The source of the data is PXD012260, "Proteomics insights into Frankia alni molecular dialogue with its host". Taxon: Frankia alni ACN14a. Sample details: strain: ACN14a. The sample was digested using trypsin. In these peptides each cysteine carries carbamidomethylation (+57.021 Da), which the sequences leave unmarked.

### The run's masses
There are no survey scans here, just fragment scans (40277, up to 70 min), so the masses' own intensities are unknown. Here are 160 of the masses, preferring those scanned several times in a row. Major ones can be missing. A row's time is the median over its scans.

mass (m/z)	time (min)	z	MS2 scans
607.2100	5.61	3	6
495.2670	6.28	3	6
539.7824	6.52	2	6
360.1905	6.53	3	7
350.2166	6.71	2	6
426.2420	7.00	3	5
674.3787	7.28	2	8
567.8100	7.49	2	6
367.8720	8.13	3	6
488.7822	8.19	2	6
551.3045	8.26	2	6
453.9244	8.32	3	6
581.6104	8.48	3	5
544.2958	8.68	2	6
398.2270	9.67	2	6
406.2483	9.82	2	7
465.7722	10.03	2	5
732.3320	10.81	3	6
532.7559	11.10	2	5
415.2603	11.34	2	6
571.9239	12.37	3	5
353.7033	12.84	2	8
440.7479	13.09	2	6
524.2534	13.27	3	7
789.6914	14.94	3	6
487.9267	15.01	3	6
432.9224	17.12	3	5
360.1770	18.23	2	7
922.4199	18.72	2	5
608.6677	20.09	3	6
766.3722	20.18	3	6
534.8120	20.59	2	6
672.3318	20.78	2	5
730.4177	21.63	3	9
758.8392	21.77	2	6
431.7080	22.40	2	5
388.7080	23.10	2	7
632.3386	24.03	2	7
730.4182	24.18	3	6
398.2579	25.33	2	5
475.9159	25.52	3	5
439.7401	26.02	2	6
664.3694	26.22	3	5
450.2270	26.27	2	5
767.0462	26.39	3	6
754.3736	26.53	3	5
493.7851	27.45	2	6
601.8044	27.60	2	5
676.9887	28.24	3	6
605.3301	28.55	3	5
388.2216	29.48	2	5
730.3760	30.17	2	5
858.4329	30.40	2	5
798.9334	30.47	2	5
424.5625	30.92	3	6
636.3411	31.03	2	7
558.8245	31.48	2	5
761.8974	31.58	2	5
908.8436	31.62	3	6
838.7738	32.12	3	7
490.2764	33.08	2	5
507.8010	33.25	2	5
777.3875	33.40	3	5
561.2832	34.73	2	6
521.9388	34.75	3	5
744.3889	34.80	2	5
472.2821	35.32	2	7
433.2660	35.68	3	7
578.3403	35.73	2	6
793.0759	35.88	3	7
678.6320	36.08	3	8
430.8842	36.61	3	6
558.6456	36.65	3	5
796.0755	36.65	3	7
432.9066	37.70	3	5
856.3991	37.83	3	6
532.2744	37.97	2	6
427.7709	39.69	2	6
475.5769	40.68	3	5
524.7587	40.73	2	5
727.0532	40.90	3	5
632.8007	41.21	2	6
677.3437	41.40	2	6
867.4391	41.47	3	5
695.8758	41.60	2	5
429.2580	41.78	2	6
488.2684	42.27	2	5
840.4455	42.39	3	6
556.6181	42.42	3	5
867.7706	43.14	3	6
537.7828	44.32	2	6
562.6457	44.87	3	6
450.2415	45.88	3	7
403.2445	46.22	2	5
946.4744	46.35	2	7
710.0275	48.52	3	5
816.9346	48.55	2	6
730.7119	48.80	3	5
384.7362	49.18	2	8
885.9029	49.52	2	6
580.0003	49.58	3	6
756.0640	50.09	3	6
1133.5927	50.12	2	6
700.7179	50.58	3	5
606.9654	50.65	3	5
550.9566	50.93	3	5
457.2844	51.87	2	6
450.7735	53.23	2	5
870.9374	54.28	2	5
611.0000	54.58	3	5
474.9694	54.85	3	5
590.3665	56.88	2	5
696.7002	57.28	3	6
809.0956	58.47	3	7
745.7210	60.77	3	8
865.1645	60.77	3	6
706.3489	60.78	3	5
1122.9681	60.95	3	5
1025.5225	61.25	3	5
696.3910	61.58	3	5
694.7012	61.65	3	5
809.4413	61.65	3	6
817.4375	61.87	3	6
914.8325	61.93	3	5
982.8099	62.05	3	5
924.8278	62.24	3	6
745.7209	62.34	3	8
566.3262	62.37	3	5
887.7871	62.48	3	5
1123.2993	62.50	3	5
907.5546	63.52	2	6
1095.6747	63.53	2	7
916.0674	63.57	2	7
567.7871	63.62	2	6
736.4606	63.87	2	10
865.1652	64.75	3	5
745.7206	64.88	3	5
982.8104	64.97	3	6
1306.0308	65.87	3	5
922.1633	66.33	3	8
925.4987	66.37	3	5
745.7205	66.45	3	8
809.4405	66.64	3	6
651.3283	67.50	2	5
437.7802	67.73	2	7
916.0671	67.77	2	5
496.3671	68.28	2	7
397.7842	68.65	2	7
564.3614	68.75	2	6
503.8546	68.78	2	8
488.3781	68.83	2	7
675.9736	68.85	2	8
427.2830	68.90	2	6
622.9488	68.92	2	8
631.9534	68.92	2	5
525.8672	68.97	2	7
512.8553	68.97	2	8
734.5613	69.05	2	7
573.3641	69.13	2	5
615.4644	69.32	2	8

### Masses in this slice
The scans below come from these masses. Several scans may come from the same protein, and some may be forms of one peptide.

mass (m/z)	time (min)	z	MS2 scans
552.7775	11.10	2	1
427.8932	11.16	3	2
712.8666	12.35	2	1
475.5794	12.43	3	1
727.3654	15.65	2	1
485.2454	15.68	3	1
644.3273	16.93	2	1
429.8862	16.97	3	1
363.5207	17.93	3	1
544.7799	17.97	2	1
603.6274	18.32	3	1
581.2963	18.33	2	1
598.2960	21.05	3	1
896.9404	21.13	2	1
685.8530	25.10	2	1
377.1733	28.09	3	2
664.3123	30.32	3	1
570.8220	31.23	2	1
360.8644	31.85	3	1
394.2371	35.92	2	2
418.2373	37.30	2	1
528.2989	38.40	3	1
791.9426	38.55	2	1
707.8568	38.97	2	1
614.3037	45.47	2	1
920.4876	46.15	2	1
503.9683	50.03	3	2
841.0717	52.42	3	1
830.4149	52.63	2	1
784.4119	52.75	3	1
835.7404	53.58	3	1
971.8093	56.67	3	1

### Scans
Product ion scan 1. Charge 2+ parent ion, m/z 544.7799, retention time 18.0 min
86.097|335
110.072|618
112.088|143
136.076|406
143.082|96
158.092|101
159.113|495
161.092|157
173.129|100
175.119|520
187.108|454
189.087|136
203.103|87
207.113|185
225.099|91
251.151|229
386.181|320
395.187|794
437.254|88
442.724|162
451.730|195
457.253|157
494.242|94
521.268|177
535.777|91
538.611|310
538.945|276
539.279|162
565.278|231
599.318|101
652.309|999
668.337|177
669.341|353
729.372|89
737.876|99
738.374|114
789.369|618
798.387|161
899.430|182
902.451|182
Peak annotations:
86.097  immonium L/I
110.072  immonium H
112.088  immonium R-NH3
158.092  y1-NH3
159.113  a2
161.092  int. TS-CO
175.119  y1
187.108  b2
189.087  int. TS
225.099  int. HS
251.151  int. LH
386.181  y7-H2O^2
395.187  y7^2
437.254  b4
442.724  y8-H2O^2
451.730  y8^2
494.242  y4
535.777  p-H2O^2
565.278  y5
652.309  y6
789.369  y7
902.451  y8
Best hit: SVLHSAMTSR
Conf.: 99%
Alternatives: none close
Source protein: EF-hand domain-containing protein (FRAAL2455, Q0RMZ2)

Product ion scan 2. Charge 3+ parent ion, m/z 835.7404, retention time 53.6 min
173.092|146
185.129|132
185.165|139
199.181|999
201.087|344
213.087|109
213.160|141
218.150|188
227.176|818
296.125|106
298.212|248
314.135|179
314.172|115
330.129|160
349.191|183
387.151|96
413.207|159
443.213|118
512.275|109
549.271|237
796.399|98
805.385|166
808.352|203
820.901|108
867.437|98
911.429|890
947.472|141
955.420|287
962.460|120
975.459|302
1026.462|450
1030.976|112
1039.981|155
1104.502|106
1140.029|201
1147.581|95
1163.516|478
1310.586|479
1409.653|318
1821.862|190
Peak annotations:
173.092  int. AE-CO
185.129  int. LA
199.181  a2
201.087  int. AE
213.087  int. PD
218.150  y2
227.176  b2
296.125  int. PDT-H2O
298.212  b3
314.135  int. PDT
314.172  int. LAE
330.129  int. AEE
349.191  y3
387.151  int. AEEG
413.207  int. PDTV
443.213  int. LAEE
512.275  int. PDTVV
549.271  y5
805.385  y15^2
808.352  y8
911.429  y17^2
955.420  y9
975.459  y19^2
1026.462  y10
1030.976  y20-H2O^2
1039.981  y20^2
1104.502  y21^2
1140.029  y22^2
1163.516  y11
1310.586  y12
1409.653  y13
1821.862  y17
Best hit: ILAEEGAPDTVVFHAFSGDAEMAK
Conf.: 99%
Alternatives: none close
Source protein: Uncharacterized protein (FRAAL6286, Q0RCB8)

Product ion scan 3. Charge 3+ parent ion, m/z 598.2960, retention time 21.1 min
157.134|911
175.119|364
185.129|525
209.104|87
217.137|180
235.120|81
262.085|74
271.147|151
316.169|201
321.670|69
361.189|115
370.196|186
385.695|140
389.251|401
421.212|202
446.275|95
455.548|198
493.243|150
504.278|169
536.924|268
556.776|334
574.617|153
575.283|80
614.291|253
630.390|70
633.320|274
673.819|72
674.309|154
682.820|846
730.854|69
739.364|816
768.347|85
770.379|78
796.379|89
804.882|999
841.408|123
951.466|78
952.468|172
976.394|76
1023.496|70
Peak annotations:
157.134  a2
175.119  y1
185.129  b2
209.104  int. AH
316.169  b3
385.695  y6^2
389.251  y3
421.212  y7^2
493.243  y12^3
504.278  y4
536.924  y13^3
556.776  y9^2
574.617  y14^3
614.291  y10^2
633.320  y5
673.819  y11-H2O^2
674.309  y11-NH3^2
682.820  y11^2
730.854  y12-NH3^2
739.364  y12^2
770.379  y6
804.882  y13^2
952.468  b8
1023.496  b9
Best hit: ALMIHDRDAHEDTLR
Conf.: 99%
Alternatives: none close
Source protein: Uncharacterized protein (FRAAL6286, Q0RCB8)

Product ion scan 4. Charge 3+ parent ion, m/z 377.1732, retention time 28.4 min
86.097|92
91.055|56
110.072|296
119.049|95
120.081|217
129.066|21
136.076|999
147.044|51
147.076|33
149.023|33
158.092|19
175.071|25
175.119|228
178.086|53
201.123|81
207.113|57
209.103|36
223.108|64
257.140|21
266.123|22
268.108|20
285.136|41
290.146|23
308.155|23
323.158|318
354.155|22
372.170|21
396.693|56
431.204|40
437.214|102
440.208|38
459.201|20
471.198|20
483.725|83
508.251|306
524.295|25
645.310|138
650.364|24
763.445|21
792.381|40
Peak annotations:
110.072  immonium H
120.081  immonium F
136.076  immonium Y
147.076  int. SS-CO
158.092  y1-NH3
175.071  int. SS
175.119  y1
209.103  int. HA
223.108  a2
257.140  int. FH-CO
285.136  int. FH
290.146  y2
323.158  y5^2
354.155  int. SFH-H2O
372.170  int. SFH
396.693  y6^2
431.204  y7-H2O^2
437.214  y3
440.208  y7^2
459.201  int. SSFH
471.198  int. HAFD
483.725  y8^2
508.251  y4
645.310  y5
792.381  y6
Best hit: YSSFHAFDR
Conf.: 99%
Alternatives: none close
Source protein: EF-hand domain-containing protein (FRAAL2455, Q0RMZ2)

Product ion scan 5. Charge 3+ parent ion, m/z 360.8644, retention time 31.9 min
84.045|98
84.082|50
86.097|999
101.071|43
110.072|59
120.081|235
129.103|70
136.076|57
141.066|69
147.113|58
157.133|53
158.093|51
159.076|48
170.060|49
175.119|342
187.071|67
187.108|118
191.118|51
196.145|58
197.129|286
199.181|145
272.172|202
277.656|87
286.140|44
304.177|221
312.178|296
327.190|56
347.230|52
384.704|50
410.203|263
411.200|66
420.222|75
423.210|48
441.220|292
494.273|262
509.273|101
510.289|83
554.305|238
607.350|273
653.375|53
Peak annotations:
84.045  immonium E-H2O
86.097  immonium L/I
101.071  a1
110.072  immonium H
158.093  y1-NH3
159.076  int. AD-CO
175.119  y1
187.071  int. AD
277.656  y4^2
286.140  int. ADV
312.178  y2
327.190  y5^2
384.704  y6^2
410.203  b4-H2O
420.222  y7^2
423.210  y3-H2O
441.220  y3
509.273  b5-H2O
554.305  y4
653.375  y5
Best hit: QLADVLEHR
Conf.: 99%
Alternatives: none close
Source protein: EF-hand domain-containing protein (FRAAL2455, Q0RMZ2)

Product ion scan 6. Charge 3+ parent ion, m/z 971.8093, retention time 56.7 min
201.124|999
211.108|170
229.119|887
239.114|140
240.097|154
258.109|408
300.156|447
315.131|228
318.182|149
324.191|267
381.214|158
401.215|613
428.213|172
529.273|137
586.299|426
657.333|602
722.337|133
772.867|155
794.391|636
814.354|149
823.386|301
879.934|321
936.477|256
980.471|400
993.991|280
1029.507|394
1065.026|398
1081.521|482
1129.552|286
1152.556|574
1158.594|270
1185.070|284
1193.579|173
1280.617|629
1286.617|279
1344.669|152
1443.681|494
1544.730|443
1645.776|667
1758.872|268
Peak annotations:
201.124  a2
211.108  b2-H2O
229.119  b2
240.097  int. EQ-H2O
258.109  int. EQ
300.156  int. LGE
315.131  int. GEQ
324.191  b3-H2O
381.214  b4-H2O
401.215  y3
428.213  int. LGEQ
529.273  y4
586.299  y5
657.333  y6
722.337  y12^2
772.867  y13^2
794.391  y7
823.386  y14^2
879.934  y15^2
936.477  y16^2
980.471  y8
993.991  y17^2
1029.507  y18^2
1065.026  y19^2
1081.521  y9
1129.552  y20^2
1152.556  y10
1185.070  y21-NH3^2
1193.579  y21^2
1280.617  y11
1286.617  y23^2
1443.681  y12
1544.730  y13
1645.776  y14
1758.872  y15
Best hit: EVLGEQEAADLLTTYQATWHAGQPER
Conf.: 99%
Alternatives: none close
Source protein: EF-hand domain-containing protein (FRAAL2455, Q0RMZ2)

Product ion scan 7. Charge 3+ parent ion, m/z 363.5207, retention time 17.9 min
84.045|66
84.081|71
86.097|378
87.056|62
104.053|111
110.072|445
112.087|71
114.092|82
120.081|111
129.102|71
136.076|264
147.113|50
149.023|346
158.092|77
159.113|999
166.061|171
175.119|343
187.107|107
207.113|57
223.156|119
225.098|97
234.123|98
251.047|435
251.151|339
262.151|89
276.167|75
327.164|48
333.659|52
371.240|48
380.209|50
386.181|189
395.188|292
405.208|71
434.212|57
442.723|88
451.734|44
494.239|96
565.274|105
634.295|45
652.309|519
Same neutral mass as scan 1, in a different charge state and at about the same time. The peaks in common include that scan's b2, y1, y4, y5, y6, y7^2 and y8^2.
Peak annotations:
86.097  immonium L/I
104.053  immonium M
110.072  immonium H
112.087  immonium R-NH3
158.092  y1-NH3
159.113  a2
175.119  y1
187.107  b2
223.156  int. LH-CO
225.098  int. HS
251.151  int. LH
262.151  y2
386.181  y7-H2O^2
395.188  y7^2
442.723  y8-H2O^2
451.734  y8^2
494.239  y4
565.274  y5
634.295  y6-H2O
652.309  y6
Best hit: SVLHSAMTSR
Conf.: 99%
Alternatives: none close
Source protein: EF-hand domain-containing protein (FRAAL2455, Q0RMZ2)

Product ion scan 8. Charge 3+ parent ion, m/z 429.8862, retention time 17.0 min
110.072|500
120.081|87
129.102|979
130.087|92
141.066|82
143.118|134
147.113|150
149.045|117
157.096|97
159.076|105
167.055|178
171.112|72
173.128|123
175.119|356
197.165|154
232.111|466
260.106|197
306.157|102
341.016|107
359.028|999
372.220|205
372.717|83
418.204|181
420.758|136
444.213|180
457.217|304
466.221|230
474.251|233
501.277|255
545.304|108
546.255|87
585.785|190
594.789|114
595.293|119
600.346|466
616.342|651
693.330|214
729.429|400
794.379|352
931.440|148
Peak annotations:
110.072  immonium H
120.081  immonium F
129.102  a2
157.096  b2
175.119  y1
418.204  y4
457.217  y8-H2O^2
466.221  y8^2
546.255  y5
585.785  y11-H2O^2
594.789  y11^2
595.293  y11^2 13C
693.330  y6
794.379  y7
931.440  y8
Best hit: VGTVHTFQGGER
Conf.: 99%
Alternatives: none close
Source protein: EF-hand domain-containing protein (FRAAL2455, Q0RMZ2)

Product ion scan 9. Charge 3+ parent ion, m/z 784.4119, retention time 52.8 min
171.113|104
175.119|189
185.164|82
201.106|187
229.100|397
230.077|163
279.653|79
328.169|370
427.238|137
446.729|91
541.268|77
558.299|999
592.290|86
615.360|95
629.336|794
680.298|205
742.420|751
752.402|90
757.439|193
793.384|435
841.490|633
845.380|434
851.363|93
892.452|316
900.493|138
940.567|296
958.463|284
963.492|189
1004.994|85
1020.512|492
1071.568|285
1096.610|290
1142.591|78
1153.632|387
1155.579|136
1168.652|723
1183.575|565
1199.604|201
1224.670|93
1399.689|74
Peak annotations:
175.119  y1
201.106  int. PM-CO
229.100  int. PM
279.653  y6^2
328.169  int. PMV
427.238  int. PMVV
446.729  b9^2
541.268  y6-NH3
558.299  y6
592.290  b12^2
629.336  y7
680.298  b7
742.420  y8
793.384  b8
841.490  y9
892.452  b9
963.492  b10
1020.512  b11
1155.579  a12
1168.652  y12
1183.575  b12
Best hit: VHAEGGELVAGYPMVVLAPASGAR
Conf.: 99%
Alternatives: none close
Source protein: EF-hand domain-containing protein (FRAAL2455, Q0RMZ2)
Probably co-isolated: AVAEGALLGTYSFDR (2+), giving b2 171.113, y7 845.380, y8 958.463, y10 1142.591, y11 1199.604, y13 1399.689

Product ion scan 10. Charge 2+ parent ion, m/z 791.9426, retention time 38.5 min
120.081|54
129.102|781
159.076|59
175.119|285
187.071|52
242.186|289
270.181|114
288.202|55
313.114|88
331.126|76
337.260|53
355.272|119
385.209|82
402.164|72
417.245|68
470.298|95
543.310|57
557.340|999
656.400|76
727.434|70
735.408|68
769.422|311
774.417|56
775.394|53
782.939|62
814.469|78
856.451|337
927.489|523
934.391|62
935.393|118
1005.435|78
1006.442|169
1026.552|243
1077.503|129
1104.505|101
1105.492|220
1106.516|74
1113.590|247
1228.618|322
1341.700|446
Peak annotations:
159.076  int. AS
175.119  y1
242.186  b2
337.260  b3-H2O
355.272  b3
385.209  y7^2
470.298  b4
656.400  b6
727.434  b7
735.408  y14^2
769.422  y7
782.939  p-H2O^2
814.469  b8
856.451  y8
927.489  y9
1026.552  b10
1113.590  y11
1228.618  y12
1341.700  y13
Best hit: LKLDSVASPDPTLAR
Conf.: 99%
Alternatives: none close
Source protein: EF-hand domain-containing protein (FRAAL2455, Q0RMZ2)

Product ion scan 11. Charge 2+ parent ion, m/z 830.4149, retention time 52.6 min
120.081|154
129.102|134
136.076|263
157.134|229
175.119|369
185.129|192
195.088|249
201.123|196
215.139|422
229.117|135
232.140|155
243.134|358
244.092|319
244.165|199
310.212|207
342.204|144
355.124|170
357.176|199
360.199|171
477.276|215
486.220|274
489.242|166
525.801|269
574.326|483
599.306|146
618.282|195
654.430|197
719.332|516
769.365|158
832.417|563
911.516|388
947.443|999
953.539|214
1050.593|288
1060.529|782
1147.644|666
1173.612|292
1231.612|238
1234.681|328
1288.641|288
Peak annotations:
175.119  y1
201.123  int. DL-CO
215.139  a2
229.117  int. DL
232.140  y2
243.134  b2
244.092  int. QD
342.204  int. DLL
357.176  int. QDL
360.199  y3
486.220  b4
489.242  y4
599.306  b5
618.282  y5
719.332  y6
832.417  y7
947.443  y8
1060.529  y9
1173.612  y10
1288.641  y11
Best hit: LEQDLLDLTEEQGR with an M+1 precursor
Conf.: 99%
Alternatives: none close
Source protein: EF-hand domain-containing protein (FRAAL2455, Q0RMZ2)

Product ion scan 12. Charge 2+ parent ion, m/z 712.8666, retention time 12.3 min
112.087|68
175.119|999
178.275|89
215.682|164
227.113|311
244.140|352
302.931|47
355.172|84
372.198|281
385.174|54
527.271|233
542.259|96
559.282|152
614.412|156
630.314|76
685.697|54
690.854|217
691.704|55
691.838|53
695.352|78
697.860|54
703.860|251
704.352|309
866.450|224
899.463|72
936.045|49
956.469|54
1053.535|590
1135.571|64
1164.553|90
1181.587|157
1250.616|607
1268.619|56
Peak annotations:
112.087  immonium R-NH3
175.119  y1
227.113  b2-NH3
244.140  b2
355.172  b3-NH3
372.198  b3
385.174  int. PTAD
527.271  y11^2
542.259  y5-NH3
559.282  y5
630.314  y6
703.860  p-H2O^2
704.352  p-NH3^2
866.450  b9
899.463  y9
956.469  y10
1053.535  y11
1135.571  b12
1164.553  y12-NH3
1181.587  y12
1250.616  b13
Best hit: SRQPGPATAPTADR
Conf.: 99%
Alternatives: none close
Source protein: EF-hand domain-containing protein (FRAAL2455, Q0RMZ2)

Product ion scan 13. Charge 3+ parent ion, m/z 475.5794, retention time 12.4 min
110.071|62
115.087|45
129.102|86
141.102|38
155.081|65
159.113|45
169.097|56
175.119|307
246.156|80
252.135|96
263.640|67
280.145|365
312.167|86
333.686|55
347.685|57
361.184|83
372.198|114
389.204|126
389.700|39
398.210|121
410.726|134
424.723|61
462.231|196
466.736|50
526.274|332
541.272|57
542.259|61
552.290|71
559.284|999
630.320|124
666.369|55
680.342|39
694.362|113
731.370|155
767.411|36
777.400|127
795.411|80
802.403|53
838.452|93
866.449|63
Same neutral mass as scan 12, at another charge and at about the same time. Shared peaks include that scan's b3, b9, y1, y5 and y6.
Peak annotations:
141.102  int. PA-CO
155.081  int. PG
169.097  int. PA
175.119  y1
252.135  int. PGP
263.640  b5^2
280.145  y5^2
312.167  b6^2
347.685  b7^2
361.184  y3
372.198  b3
389.204  b8-H2O^2
389.700  b8-NH3^2
398.210  b8^2
424.723  b9-H2O^2
462.231  y4
526.274  b5
541.272  y5-H2O
542.259  y5-NH3
559.284  y5
630.320  y6
666.369  a7
694.362  b7
731.370  y7
767.411  a8
777.400  b8-H2O
795.411  b8
802.403  y8
838.452  a9
866.449  b9
Best hit: SRQPGPATAPTADR
Conf.: 99%
Alternatives: none close
Source protein: EF-hand domain-containing protein (FRAAL2455, Q0RMZ2)

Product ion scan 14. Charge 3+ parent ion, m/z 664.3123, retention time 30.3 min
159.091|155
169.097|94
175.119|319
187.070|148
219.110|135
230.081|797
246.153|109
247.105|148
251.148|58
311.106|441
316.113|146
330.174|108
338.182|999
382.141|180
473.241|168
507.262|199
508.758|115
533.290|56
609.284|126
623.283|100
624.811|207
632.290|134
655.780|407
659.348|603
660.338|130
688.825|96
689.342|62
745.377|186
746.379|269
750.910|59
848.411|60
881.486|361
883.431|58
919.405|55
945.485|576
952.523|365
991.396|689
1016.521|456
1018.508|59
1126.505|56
Peak annotations:
159.091  immonium W
175.119  y1
187.070  b2
316.113  b3
330.174  y7^2
623.283  b10^2
632.290  y12^2
659.348  y7
688.825  y13^2
745.377  y14^2
746.379  y8
883.431  y9
1126.505  y11
Best hit: ADEWLLHDQHSPTASAGR
Conf.: 90%
Alternatives: none close
Source protein: Acyl-CoA thiolesterase II (FRAAL1949, Q0RPD4)

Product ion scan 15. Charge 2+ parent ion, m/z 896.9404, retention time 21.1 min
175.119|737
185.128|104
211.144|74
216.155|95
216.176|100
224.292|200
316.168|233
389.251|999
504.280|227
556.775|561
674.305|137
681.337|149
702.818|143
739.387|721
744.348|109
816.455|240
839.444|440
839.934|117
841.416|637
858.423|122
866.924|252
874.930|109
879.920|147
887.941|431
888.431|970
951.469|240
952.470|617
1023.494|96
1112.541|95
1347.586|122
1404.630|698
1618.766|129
Same neutral mass as scan 3, in a different charge state and at about the same time. Recurring here: scan 3's b2, b3, b8, b9, y1, y3, y4 and y9^2.
Peak annotations:
175.119  y1
185.128  b2
316.168  b3
389.251  y3
504.280  y4
556.775  y9^2
674.305  y11-NH3^2
681.337  b6
702.818  b12^2
841.416  y7
887.941  p-H2O^2
888.431  p-NH3^2
952.470  b8
1023.494  b9
1112.541  y9
1404.630  b12
1618.766  b14
Best hit: ALMIHDRDAHEDTLR
Conf.: 99%
Alternatives: none close
Source protein: Uncharacterized protein (FRAAL6286, Q0RCB8)

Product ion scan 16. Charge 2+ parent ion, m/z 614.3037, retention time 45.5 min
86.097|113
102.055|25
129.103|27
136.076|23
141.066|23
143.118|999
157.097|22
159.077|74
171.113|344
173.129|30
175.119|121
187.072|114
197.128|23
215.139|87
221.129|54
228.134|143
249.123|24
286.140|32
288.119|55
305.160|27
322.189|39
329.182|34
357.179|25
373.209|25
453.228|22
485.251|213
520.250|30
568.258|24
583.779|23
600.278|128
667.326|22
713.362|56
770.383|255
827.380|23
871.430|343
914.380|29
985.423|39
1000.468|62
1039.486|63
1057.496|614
Peak annotations:
86.097  immonium L/I
102.055  immonium E
129.103  int. VG-CO
136.076  immonium Y
141.066  int. TG-H2O
143.118  a2
157.097  int. VG
159.077  int. TG
171.113  b2
175.119  y1
187.072  int. GE
228.134  b3
286.140  int. VGE
288.119  int. GET
305.160  y2-NH3
322.189  y2
329.182  a4
357.179  b4
485.251  y3
520.250  y9-H2O^2
600.278  y4
713.362  y5
770.383  y6
871.430  y7
1000.468  y8
1039.486  y9-H2O
1057.496  y9
Best hit: AVGETGLDYFR
Conf.: 99%
Alternatives: none close
Source protein: Uncharacterized protein (FRAAL6286, Q0RCB8)

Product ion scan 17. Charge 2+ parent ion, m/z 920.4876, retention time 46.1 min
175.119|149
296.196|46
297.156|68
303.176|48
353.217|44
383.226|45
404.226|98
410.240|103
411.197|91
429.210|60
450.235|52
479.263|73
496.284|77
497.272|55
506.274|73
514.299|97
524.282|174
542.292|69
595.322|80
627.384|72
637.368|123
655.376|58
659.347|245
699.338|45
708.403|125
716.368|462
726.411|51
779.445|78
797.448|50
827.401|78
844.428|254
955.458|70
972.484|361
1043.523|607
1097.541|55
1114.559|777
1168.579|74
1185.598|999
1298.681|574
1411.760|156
Peak annotations:
175.119  y1
303.176  y2
404.226  y3
411.197  b6-H2O
429.210  b6
514.299  a7
524.282  b7-H2O
542.292  b7
627.384  a8
637.368  b8-H2O
655.376  b8
659.347  y6
699.338  y7-NH3
708.403  b9-H2O
716.368  y7
726.411  b9
779.445  b10-H2O
797.448  b10
827.401  y8-NH3
844.428  y8
955.458  y9-NH3
972.484  y9
1043.523  y10
1097.541  y11-NH3
1114.559  y11
1168.579  y12-NH3
1185.598  y12
1298.681  y13
1411.760  y14
Best hit: GGLGGSLLAAAQQGPGTTQR
Conf.: 99%
Alternatives: none close
Source protein: EF-hand domain-containing protein (FRAAL2455, Q0RMZ2)

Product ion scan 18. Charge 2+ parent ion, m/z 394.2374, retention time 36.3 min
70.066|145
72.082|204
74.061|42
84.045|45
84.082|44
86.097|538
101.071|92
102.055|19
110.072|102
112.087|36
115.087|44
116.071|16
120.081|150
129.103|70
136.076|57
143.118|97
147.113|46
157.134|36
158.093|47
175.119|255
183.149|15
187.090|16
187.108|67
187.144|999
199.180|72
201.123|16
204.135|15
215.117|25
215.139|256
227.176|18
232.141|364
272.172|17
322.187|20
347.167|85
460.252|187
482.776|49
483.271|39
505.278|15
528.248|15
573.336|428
Peak annotations:
74.061  a1
86.097  immonium L/I
112.087  immonium R-NH3
158.093  y1-NH3
175.119  y1
187.144  a2
199.180  int. LL-CO
215.117  y2-NH3
215.139  b2
227.176  int. LL
232.141  y2
347.167  y3
460.252  y4
573.336  y5
Best hit: TLLLDGR
Conf.: 99%
Alternatives: none close
Source protein: L-2,4-diaminobutyrate decarboxylase (FRAAL6422, Q0RBY5)

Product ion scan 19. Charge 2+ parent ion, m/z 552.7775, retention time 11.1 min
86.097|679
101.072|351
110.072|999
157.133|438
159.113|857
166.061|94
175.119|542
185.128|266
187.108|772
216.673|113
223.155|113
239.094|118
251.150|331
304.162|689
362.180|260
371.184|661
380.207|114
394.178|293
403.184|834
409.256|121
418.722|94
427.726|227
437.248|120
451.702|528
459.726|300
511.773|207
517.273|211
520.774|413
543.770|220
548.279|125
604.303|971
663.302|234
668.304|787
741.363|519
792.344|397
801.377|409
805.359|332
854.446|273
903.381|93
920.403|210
Relative to scan 1, the neutral mass is about 16.00 Da heavier. Shared peaks include that scan's b2, b4 and y1. Shifted by that mass, divided by the ion's charge: that scan's y6 to 668.304, y7 to 805.359, y7^2 to 403.184, y8^2 to 459.726.
Peak annotations:
86.097  immonium L/I
110.072  immonium H
159.113  a2
175.119  y1
187.108  b2
223.155  int. LH-CO
251.150  int. LH
371.184  y7-CH4SO^2
394.178  y7-H2O^2
403.184  y7^2
409.256  a4
427.726  y8-CH4SO^2
437.248  b4
459.726  y8^2
517.273  y5-CH4SO
520.774  p-CH4SO^2
543.770  p-H2O^2
604.303  y6-CH4SO
668.304  y6
741.363  y7-CH4SO
805.359  y7
854.446  y8-CH4SO
Best hit: SVLHSAM[Oxidation]TSR
Conf.: 90%
Alternatives: none close
Source protein: EF-hand domain-containing protein (FRAAL2455, Q0RMZ2)

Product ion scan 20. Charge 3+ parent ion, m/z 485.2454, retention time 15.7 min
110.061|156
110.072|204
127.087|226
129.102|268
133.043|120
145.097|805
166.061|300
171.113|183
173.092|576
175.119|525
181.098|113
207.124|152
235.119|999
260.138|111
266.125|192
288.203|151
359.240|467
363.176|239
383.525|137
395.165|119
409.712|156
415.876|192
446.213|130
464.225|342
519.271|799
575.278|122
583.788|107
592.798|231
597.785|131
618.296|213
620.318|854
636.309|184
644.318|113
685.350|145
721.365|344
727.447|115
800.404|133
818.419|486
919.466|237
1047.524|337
Peak annotations:
110.072  immonium H
133.043  immonium C(cam)
145.097  a2
173.092  b2
175.119  y1
207.124  int. PH-CO
235.119  int. PH
260.138  y4^2
266.125  int. HQ
288.203  y2
359.240  y3
363.176  int. PHQ
409.712  y7^2
464.225  int. TPHQ
519.271  y4
583.788  y10-H2O^2
592.798  y10^2
618.296  b6-H2O
620.318  y5
636.309  b6
721.365  y6
800.404  y7-H2O
818.419  y7
919.466  y8
1047.524  y9
Best hit: ATPHQTPTTCAIR
Conf.: 99%
Alternatives: none close
Source protein: EF-hand domain-containing protein (FRAAL2455, Q0RMZ2)

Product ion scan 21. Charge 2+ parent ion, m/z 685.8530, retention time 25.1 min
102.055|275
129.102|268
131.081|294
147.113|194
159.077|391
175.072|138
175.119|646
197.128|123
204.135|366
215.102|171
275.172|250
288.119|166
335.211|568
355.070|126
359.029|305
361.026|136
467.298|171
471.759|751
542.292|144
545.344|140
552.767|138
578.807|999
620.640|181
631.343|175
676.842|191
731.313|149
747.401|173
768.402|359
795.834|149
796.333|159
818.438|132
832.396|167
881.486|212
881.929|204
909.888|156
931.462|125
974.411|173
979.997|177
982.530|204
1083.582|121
Peak annotations:
102.055  immonium E
129.102  y1-H2O
131.081  a2
147.113  y1
159.077  b2
204.135  y2
275.172  y3
288.119  b3
542.292  y10^2
631.343  y6
676.842  p-H2O^2
768.402  y7
881.486  y8
982.530  y9
1083.582  y10
Best hit: SAETTLHDQLAGK
Conf.: 90%
Alternatives: none close
Source protein: EF-hand domain-containing protein (FRAAL2455, Q0RMZ2)

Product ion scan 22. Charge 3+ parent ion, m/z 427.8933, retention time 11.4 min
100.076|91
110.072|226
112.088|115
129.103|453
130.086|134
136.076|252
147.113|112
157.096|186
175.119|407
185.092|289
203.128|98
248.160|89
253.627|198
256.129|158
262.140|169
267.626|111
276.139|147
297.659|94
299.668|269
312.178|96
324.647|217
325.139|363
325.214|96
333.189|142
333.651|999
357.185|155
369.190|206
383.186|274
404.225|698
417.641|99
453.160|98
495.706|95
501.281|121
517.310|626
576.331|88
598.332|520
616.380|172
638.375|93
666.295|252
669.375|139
Peak annotations:
110.072  immonium H
112.088  immonium R-NH3
175.119  y1
267.626  b4-NH3^2
276.139  b4^2
324.647  b5-H2O^2
325.139  b5-NH3^2
333.189  y3
333.651  b5^2
383.186  b6^2
404.225  y4
517.310  y5
616.380  y6
666.295  b5
Best hit: QREHDVLAASR
Conf.: 99%
Alternatives: none close
Source protein: EF-hand domain-containing protein (FRAAL2455, Q0RMZ2)

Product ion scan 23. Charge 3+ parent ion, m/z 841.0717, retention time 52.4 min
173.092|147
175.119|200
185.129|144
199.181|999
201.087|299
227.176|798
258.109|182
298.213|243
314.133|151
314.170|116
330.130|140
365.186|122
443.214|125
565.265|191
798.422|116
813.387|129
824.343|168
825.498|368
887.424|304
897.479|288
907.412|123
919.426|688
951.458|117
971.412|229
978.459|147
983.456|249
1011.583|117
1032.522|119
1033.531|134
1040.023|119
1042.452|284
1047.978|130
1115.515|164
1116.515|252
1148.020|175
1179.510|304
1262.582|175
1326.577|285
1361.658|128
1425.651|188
Against scan 2, this peptide measures about 15.99 Da heavier. Recurring here: that scan's b2 and b3. Moved by the same mass: scan 2's y3 to 365.186, y5 to 565.265, y8 to 824.343, y9 to 971.412, y10 to 1042.452.
Peak annotations:
173.092  int. AE-CO
185.129  int. LA
199.181  a2
201.087  int. AE
227.176  b2
258.109  int. EGA
298.213  b3
314.133  int. PDT
314.170  int. LAE
330.130  int. AEE
365.186  y3
443.214  int. LAEE
565.265  y5
813.387  y15^2
824.343  y8
887.424  y17-CH4SO^2
907.412  y9-CH4SO
919.426  y17^2
951.458  y19-CH4SO^2
971.412  y9
978.459  y10-CH4SO
983.456  y19^2
1042.452  y10
1047.978  y20^2
1115.515  y11-CH4SO
1148.020  y22^2
1179.510  y11
1262.582  y12-CH4SO
1326.577  y12
1361.658  y13-CH4SO
1425.651  y13
Best hit: ILAEEGAPDTVVFHAFSGDAEM[Oxidation]AK
Conf.: 99%
Alternatives: none close
Source protein: Uncharacterized protein (FRAAL6286, Q0RCB8)

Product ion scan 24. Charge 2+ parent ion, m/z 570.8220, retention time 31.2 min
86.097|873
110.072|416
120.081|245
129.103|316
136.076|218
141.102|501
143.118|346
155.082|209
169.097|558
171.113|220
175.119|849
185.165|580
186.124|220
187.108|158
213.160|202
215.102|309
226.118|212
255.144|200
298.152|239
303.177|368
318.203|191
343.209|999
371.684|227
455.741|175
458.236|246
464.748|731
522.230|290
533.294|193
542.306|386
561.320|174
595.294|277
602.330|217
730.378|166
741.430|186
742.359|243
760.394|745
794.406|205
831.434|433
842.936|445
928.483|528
Peak annotations:
86.097  immonium L/I
175.119  y1
185.165  a2
213.160  b2
226.118  int. PAG
303.177  y3
455.741  y10-H2O^2
464.748  y10^2
602.330  y6
760.394  y8
831.434  y9
928.483  y10
Best hit: IVPAGTALDGAR
Conf.: 99%
Alternatives: none close
Source protein: enoyl-CoA hydratase (FRAAL4765, Q0RGI1)

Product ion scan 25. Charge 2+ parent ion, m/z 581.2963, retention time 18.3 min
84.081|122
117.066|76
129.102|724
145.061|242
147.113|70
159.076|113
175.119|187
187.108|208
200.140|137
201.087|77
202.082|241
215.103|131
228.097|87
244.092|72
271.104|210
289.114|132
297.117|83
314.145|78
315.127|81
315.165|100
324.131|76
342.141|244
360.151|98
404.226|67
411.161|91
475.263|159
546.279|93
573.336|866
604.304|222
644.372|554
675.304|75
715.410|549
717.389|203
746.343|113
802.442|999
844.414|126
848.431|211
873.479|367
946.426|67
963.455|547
Peak annotations:
117.066  a2
145.061  b2
159.076  int. SA
175.119  y1
202.082  b3
271.104  b4-H2O
289.114  b4
342.141  b5-H2O
360.151  b5
573.336  y5
644.372  y6
715.410  y7
802.442  y8
873.479  y9
Best hit: SGGSASAAPLTSR
Conf.: 99%
Alternatives: none close
Source protein: EF-hand domain-containing protein (FRAAL2455, Q0RMZ2)
Probably co-isolated: AKDMLEAGATR (2+), giving b2 200.140, b3 315.165, y4 404.226, y5 475.263, y6 604.304, y7 717.389, y8 848.431, y9 963.455

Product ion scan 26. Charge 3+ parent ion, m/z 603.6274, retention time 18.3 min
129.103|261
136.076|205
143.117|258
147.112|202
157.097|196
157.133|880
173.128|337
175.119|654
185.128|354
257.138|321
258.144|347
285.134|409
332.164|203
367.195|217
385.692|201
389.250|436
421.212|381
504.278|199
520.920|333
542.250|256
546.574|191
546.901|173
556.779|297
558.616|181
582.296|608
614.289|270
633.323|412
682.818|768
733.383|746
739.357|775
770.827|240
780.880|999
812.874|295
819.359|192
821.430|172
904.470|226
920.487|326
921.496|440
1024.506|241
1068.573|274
Relative to scan 15, this peptide measures about 15.99 Da heavier. Shared peaks include that scan's b2, y1, y3, y4 and y9^2. Moved by the same mass: scan 15's b3 to 332.164.
Peak annotations:
157.133  a2
175.119  y1
185.128  b2
332.164  b3
385.692  y6^2
389.250  y3
421.212  y7^2
504.278  y4
542.250  y13^3
556.779  y9^2
582.296  p-CH4SO^3
614.289  y10^2
633.323  y5
682.818  y11^2
739.357  y12^2
780.880  y13-CH4SO^2
812.874  y13^2
Best hit: ALM[Oxidation]IHDRDAHEDTLR
Conf.: 99%
Alternatives: none close
Source protein: Uncharacterized protein (FRAAL6286, Q0RCB8)

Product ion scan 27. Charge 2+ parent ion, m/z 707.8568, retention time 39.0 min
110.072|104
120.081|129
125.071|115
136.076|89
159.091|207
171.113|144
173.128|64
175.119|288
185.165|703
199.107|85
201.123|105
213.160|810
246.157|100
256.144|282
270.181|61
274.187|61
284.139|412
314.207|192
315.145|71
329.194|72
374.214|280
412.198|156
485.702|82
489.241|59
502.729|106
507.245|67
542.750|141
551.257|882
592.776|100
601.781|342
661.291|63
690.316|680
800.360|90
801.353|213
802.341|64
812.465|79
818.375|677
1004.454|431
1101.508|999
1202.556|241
Peak annotations:
159.091  immonium W
171.113  int. TP-CO
173.128  int. VT-CO
175.119  y1
185.165  a2
199.107  int. TP
201.123  int. VT
213.160  b2
256.144  int. PW-CO
284.139  int. PW
314.207  b3
315.145  int. WQ
374.214  y3
412.198  int. PWQ
489.241  y4
502.729  y8^2
551.257  y9^2
592.776  y10-H2O^2
601.781  y10^2
690.316  y6
800.360  y7-H2O
801.353  y7-NH3
818.375  y7
1004.454  y8
1101.508  y9
1202.556  y10
Best hit: LVTPWQSNDAQR
Conf.: 99%
Alternatives: none close
Source protein: EF-hand domain-containing protein (FRAAL2455, Q0RMZ2)

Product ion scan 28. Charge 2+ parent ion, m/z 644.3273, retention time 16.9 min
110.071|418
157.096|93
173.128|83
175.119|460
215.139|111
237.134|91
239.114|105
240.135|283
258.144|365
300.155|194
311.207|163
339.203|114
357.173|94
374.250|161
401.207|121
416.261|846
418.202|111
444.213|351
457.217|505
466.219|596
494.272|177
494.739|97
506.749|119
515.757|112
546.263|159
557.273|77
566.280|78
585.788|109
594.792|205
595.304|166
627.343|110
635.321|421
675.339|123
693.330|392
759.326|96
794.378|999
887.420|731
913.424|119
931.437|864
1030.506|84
The same neutral mass as scan 8, at another charge and at about the same time. Recurring here: scan 8's y1, y4, y5, y6, y7, y8, y8^2 and y11^2.
Peak annotations:
110.071  immonium H
157.096  b2
175.119  y1
237.134  int. VH
239.114  int. HT
240.135  b3-H2O
258.144  b3
339.203  b4-H2O
418.202  y4
457.217  y8-H2O^2
466.219  y8^2
494.272  b5
506.749  y9-H2O^2
515.757  y9^2
546.263  y5
557.273  b11^2
566.280  y10^2
585.788  y11-H2O^2
594.792  y11^2
635.321  p-H2O^2
693.330  y6
794.378  y7
913.424  y8-H2O
931.437  y8
1030.506  y9
Best hit: VGTVHTFQGGER
Conf.: 99%
Alternatives: none close
Source protein: EF-hand domain-containing protein (FRAAL2455, Q0RMZ2)
Probably co-isolated: ADLTPDDADARK (2+), giving b3 300.155, y3 374.250, y6 675.339, y8 887.420

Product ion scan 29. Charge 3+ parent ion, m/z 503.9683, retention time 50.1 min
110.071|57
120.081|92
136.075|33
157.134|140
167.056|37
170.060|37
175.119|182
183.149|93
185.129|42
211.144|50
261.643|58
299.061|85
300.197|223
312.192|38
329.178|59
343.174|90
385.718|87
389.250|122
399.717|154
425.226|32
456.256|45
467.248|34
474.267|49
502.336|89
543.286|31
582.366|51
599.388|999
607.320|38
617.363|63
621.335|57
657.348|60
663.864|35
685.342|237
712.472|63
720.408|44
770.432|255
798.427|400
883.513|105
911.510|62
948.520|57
Peak annotations:
136.075  immonium Y
175.119  y1
183.149  int. IP-CO
211.144  int. IP
261.643  b6^2
300.197  y5^2
312.192  int. PLT
343.174  b7^2
389.250  y3
399.717  b8^2
425.226  b5
456.256  b9^2
502.336  y4
582.366  y5-NH3
599.388  y5
657.348  a7
685.342  b7
712.472  y6
770.432  a8
798.427  b8
883.513  a9
911.510  b9
Best hit: GRPGGPYLIPLTLR
Conf.: 99%
Alternatives: none close
Source protein: Uncharacterized protein (FRAAL6286, Q0RCB8)
Probably co-isolated: AILAGHDIVFLGER (3+), giving b2 185.129, y4 474.267, y5 621.335, y6 720.408, y8 948.520

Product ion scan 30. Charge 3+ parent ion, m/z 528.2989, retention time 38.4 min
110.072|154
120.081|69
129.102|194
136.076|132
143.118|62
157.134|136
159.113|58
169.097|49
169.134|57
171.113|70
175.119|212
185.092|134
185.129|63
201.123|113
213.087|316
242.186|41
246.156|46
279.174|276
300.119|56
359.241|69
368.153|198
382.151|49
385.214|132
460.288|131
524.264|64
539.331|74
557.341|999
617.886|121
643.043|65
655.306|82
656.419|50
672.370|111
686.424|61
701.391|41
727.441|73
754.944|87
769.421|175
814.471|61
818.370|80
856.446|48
The same neutral mass as scan 10, in a different charge state and at about the same time. Shared peaks include that scan's b2, b7, b8, y1, y7, y7^2 and y8.
Peak annotations:
143.118  int. VA-CO
157.134  int. LA-CO
169.134  b3-H2O^2
171.113  int. VA
175.119  y1
185.092  int. SP
185.129  int. LA
213.087  int. PD
242.186  b2
246.156  y2
279.174  y5^2
300.119  int. SPD
359.241  y3
385.214  y7^2
460.288  y4
539.331  y5-H2O
557.341  y5
672.370  y6
727.441  b7
769.421  y7
814.471  b8
856.446  y8
Best hit: LKLDSVASPDPTLAR
Conf.: 99%
Alternatives: none close
Source protein: EF-hand domain-containing protein (FRAAL2455, Q0RMZ2)

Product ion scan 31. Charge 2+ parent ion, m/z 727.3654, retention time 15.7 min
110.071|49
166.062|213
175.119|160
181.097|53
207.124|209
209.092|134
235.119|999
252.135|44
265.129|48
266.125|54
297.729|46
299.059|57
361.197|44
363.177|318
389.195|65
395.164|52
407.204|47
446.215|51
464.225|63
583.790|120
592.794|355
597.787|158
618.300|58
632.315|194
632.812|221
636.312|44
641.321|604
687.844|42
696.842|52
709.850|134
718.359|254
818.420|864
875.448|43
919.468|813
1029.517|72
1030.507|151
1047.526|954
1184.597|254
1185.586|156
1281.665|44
Same neutral mass as scan 20, at another charge and at about the same time. Recurring here: that scan's b6, y1, y7, y8, y9 and y10^2.
Peak annotations:
110.071  immonium H
175.119  y1
207.124  int. PH-CO
235.119  int. PH
252.135  b3-H2O
266.125  int. HQ
363.177  int. PHQ
389.195  b4-H2O
407.204  b4
464.225  int. TPHQ
583.790  y10-H2O^2
592.794  y10^2
618.300  b6-H2O
632.315  y11-H2O^2
632.812  y11-NH3^2
636.312  b6
641.321  y11^2
718.359  p-H2O^2
818.420  y7
919.468  y8
1029.517  y9-H2O
1030.507  y9-NH3
1047.526  y9
Best hit: ATPHQTPTTCAIR
Conf.: 99%
Alternatives: none close
Source protein: EF-hand domain-containing protein (FRAAL2455, Q0RMZ2)

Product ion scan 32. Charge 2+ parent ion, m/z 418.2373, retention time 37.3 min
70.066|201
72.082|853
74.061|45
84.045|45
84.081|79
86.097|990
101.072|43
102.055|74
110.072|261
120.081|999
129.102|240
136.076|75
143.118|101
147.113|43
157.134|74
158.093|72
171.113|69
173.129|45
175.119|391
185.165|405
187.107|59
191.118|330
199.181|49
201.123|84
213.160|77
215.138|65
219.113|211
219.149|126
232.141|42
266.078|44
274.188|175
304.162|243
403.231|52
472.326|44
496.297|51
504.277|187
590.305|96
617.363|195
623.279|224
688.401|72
Peak annotations:
72.082  immonium V
74.061  immonium T
84.045  immonium E-H2O
86.097  immonium L/I
102.055  immonium E
120.081  immonium F
158.093  y1-NH3
175.119  y1
191.118  a2
215.138  int. LT
219.113  b2
274.188  y2
403.231  y3
504.277  y4
617.363  y5
688.401  y6
Best hit: FALTEVR
Conf.: 99%
Alternatives: none close
Source protein: enoyl-CoA hydratase (FRAAL4765, Q0RGI1)

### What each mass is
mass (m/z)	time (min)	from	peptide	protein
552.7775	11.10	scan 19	SVLHSAM[Oxidation]TSR	EF-hand domain-containing protein (Q0RMZ2)
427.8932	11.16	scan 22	QREHDVLAASR	EF-hand domain-containing protein (Q0RMZ2)
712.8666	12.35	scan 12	SRQPGPATAPTADR	EF-hand domain-containing protein (Q0RMZ2)
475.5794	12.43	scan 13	SRQPGPATAPTADR	EF-hand domain-containing protein (Q0RMZ2)
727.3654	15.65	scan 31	ATPHQTPTTCAIR	EF-hand domain-containing protein (Q0RMZ2)
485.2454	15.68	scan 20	ATPHQTPTTCAIR	EF-hand domain-containing protein (Q0RMZ2)
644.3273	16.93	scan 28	VGTVHTFQGGER	EF-hand domain-containing protein (Q0RMZ2)
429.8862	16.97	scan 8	VGTVHTFQGGER	EF-hand domain-containing protein (Q0RMZ2)
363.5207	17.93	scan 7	SVLHSAMTSR	EF-hand domain-containing protein (Q0RMZ2)
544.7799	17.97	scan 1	SVLHSAMTSR	EF-hand domain-containing protein (Q0RMZ2)
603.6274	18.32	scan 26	ALM[Oxidation]IHDRDAHEDTLR	Uncharacterized protein (Q0RCB8)
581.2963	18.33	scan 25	SGGSASAAPLTSR	EF-hand domain-containing protein (Q0RMZ2)
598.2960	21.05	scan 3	ALMIHDRDAHEDTLR	Uncharacterized protein (Q0RCB8)
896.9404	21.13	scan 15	ALMIHDRDAHEDTLR	Uncharacterized protein (Q0RCB8)
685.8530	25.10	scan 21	SAETTLHDQLAGK	EF-hand domain-containing protein (Q0RMZ2)
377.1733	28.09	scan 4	YSSFHAFDR	EF-hand domain-containing protein (Q0RMZ2)
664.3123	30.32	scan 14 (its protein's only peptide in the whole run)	ADEWLLHDQHSPTASAGR	Acyl-CoA thiolesterase II (Q0RPD4) (rests on one peptide)
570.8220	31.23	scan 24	IVPAGTALDGAR	enoyl-CoA hydratase (Q0RGI1)
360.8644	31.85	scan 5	QLADVLEHR	EF-hand domain-containing protein (Q0RMZ2)
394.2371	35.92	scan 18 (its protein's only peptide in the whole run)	TLLLDGR	L-2,4-diaminobutyrate decarboxylase (Q0RBY5) (rests on one peptide)
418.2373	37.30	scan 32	FALTEVR	enoyl-CoA hydratase (Q0RGI1)
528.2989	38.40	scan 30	LKLDSVASPDPTLAR	EF-hand domain-containing protein (Q0RMZ2)
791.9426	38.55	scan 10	LKLDSVASPDPTLAR	EF-hand domain-containing protein (Q0RMZ2)
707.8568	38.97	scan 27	LVTPWQSNDAQR	EF-hand domain-containing protein (Q0RMZ2)
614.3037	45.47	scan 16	AVGETGLDYFR	Uncharacterized protein (Q0RCB8)
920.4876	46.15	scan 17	GGLGGSLLAAAQQGPGTTQR	EF-hand domain-containing protein (Q0RMZ2)
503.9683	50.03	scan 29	GRPGGPYLIPLTLR	Uncharacterized protein (Q0RCB8)
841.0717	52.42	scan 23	ILAEEGAPDTVVFHAFSGDAEM[Oxidation]AK	Uncharacterized protein (Q0RCB8)
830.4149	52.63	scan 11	LEQDLLDLTEEQGR with an M+1 precursor	EF-hand domain-containing protein (Q0RMZ2)
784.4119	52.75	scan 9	VHAEGGELVAGYPMVVLAPASGAR	EF-hand domain-containing protein (Q0RMZ2)
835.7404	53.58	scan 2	ILAEEGAPDTVVFHAFSGDAEMAK	Uncharacterized protein (Q0RCB8)
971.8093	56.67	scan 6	EVLGEQEAADLLTTYQATWHAGQPER	EF-hand domain-containing protein (Q0RMZ2)

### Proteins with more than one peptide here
- Scans 1, 4, 5, 6, 7, 8, 9, 10, 11, 12, 13, 17, 19, 20, 21, 22, 25, 27, 28, 30 and 31: 15 peptides of EF-hand domain-containing protein (FRAAL2455, Q0RMZ2). These scans cover residues 21-29, 141-153, 251-264, 341-364, 390-430, 530-551, 633-645, 651-663, 666-679, 773-783, 914-922, 1041-1052 and 1104-1123 of its 1227 residues.
- Scans 2, 3, 15, 16, 23, 26 and 29: 4 peptides of Uncharacterized protein (FRAAL6286, Q0RCB8). These scans cover residues 89-99, 125-163 and 214-227 of its 255 residues.
- Scans 24 and 32: 2 peptides of enoyl-CoA hydratase (FRAAL4765, Q0RGI1). These scans cover residues 662-668 and 714-725 of its 793 residues.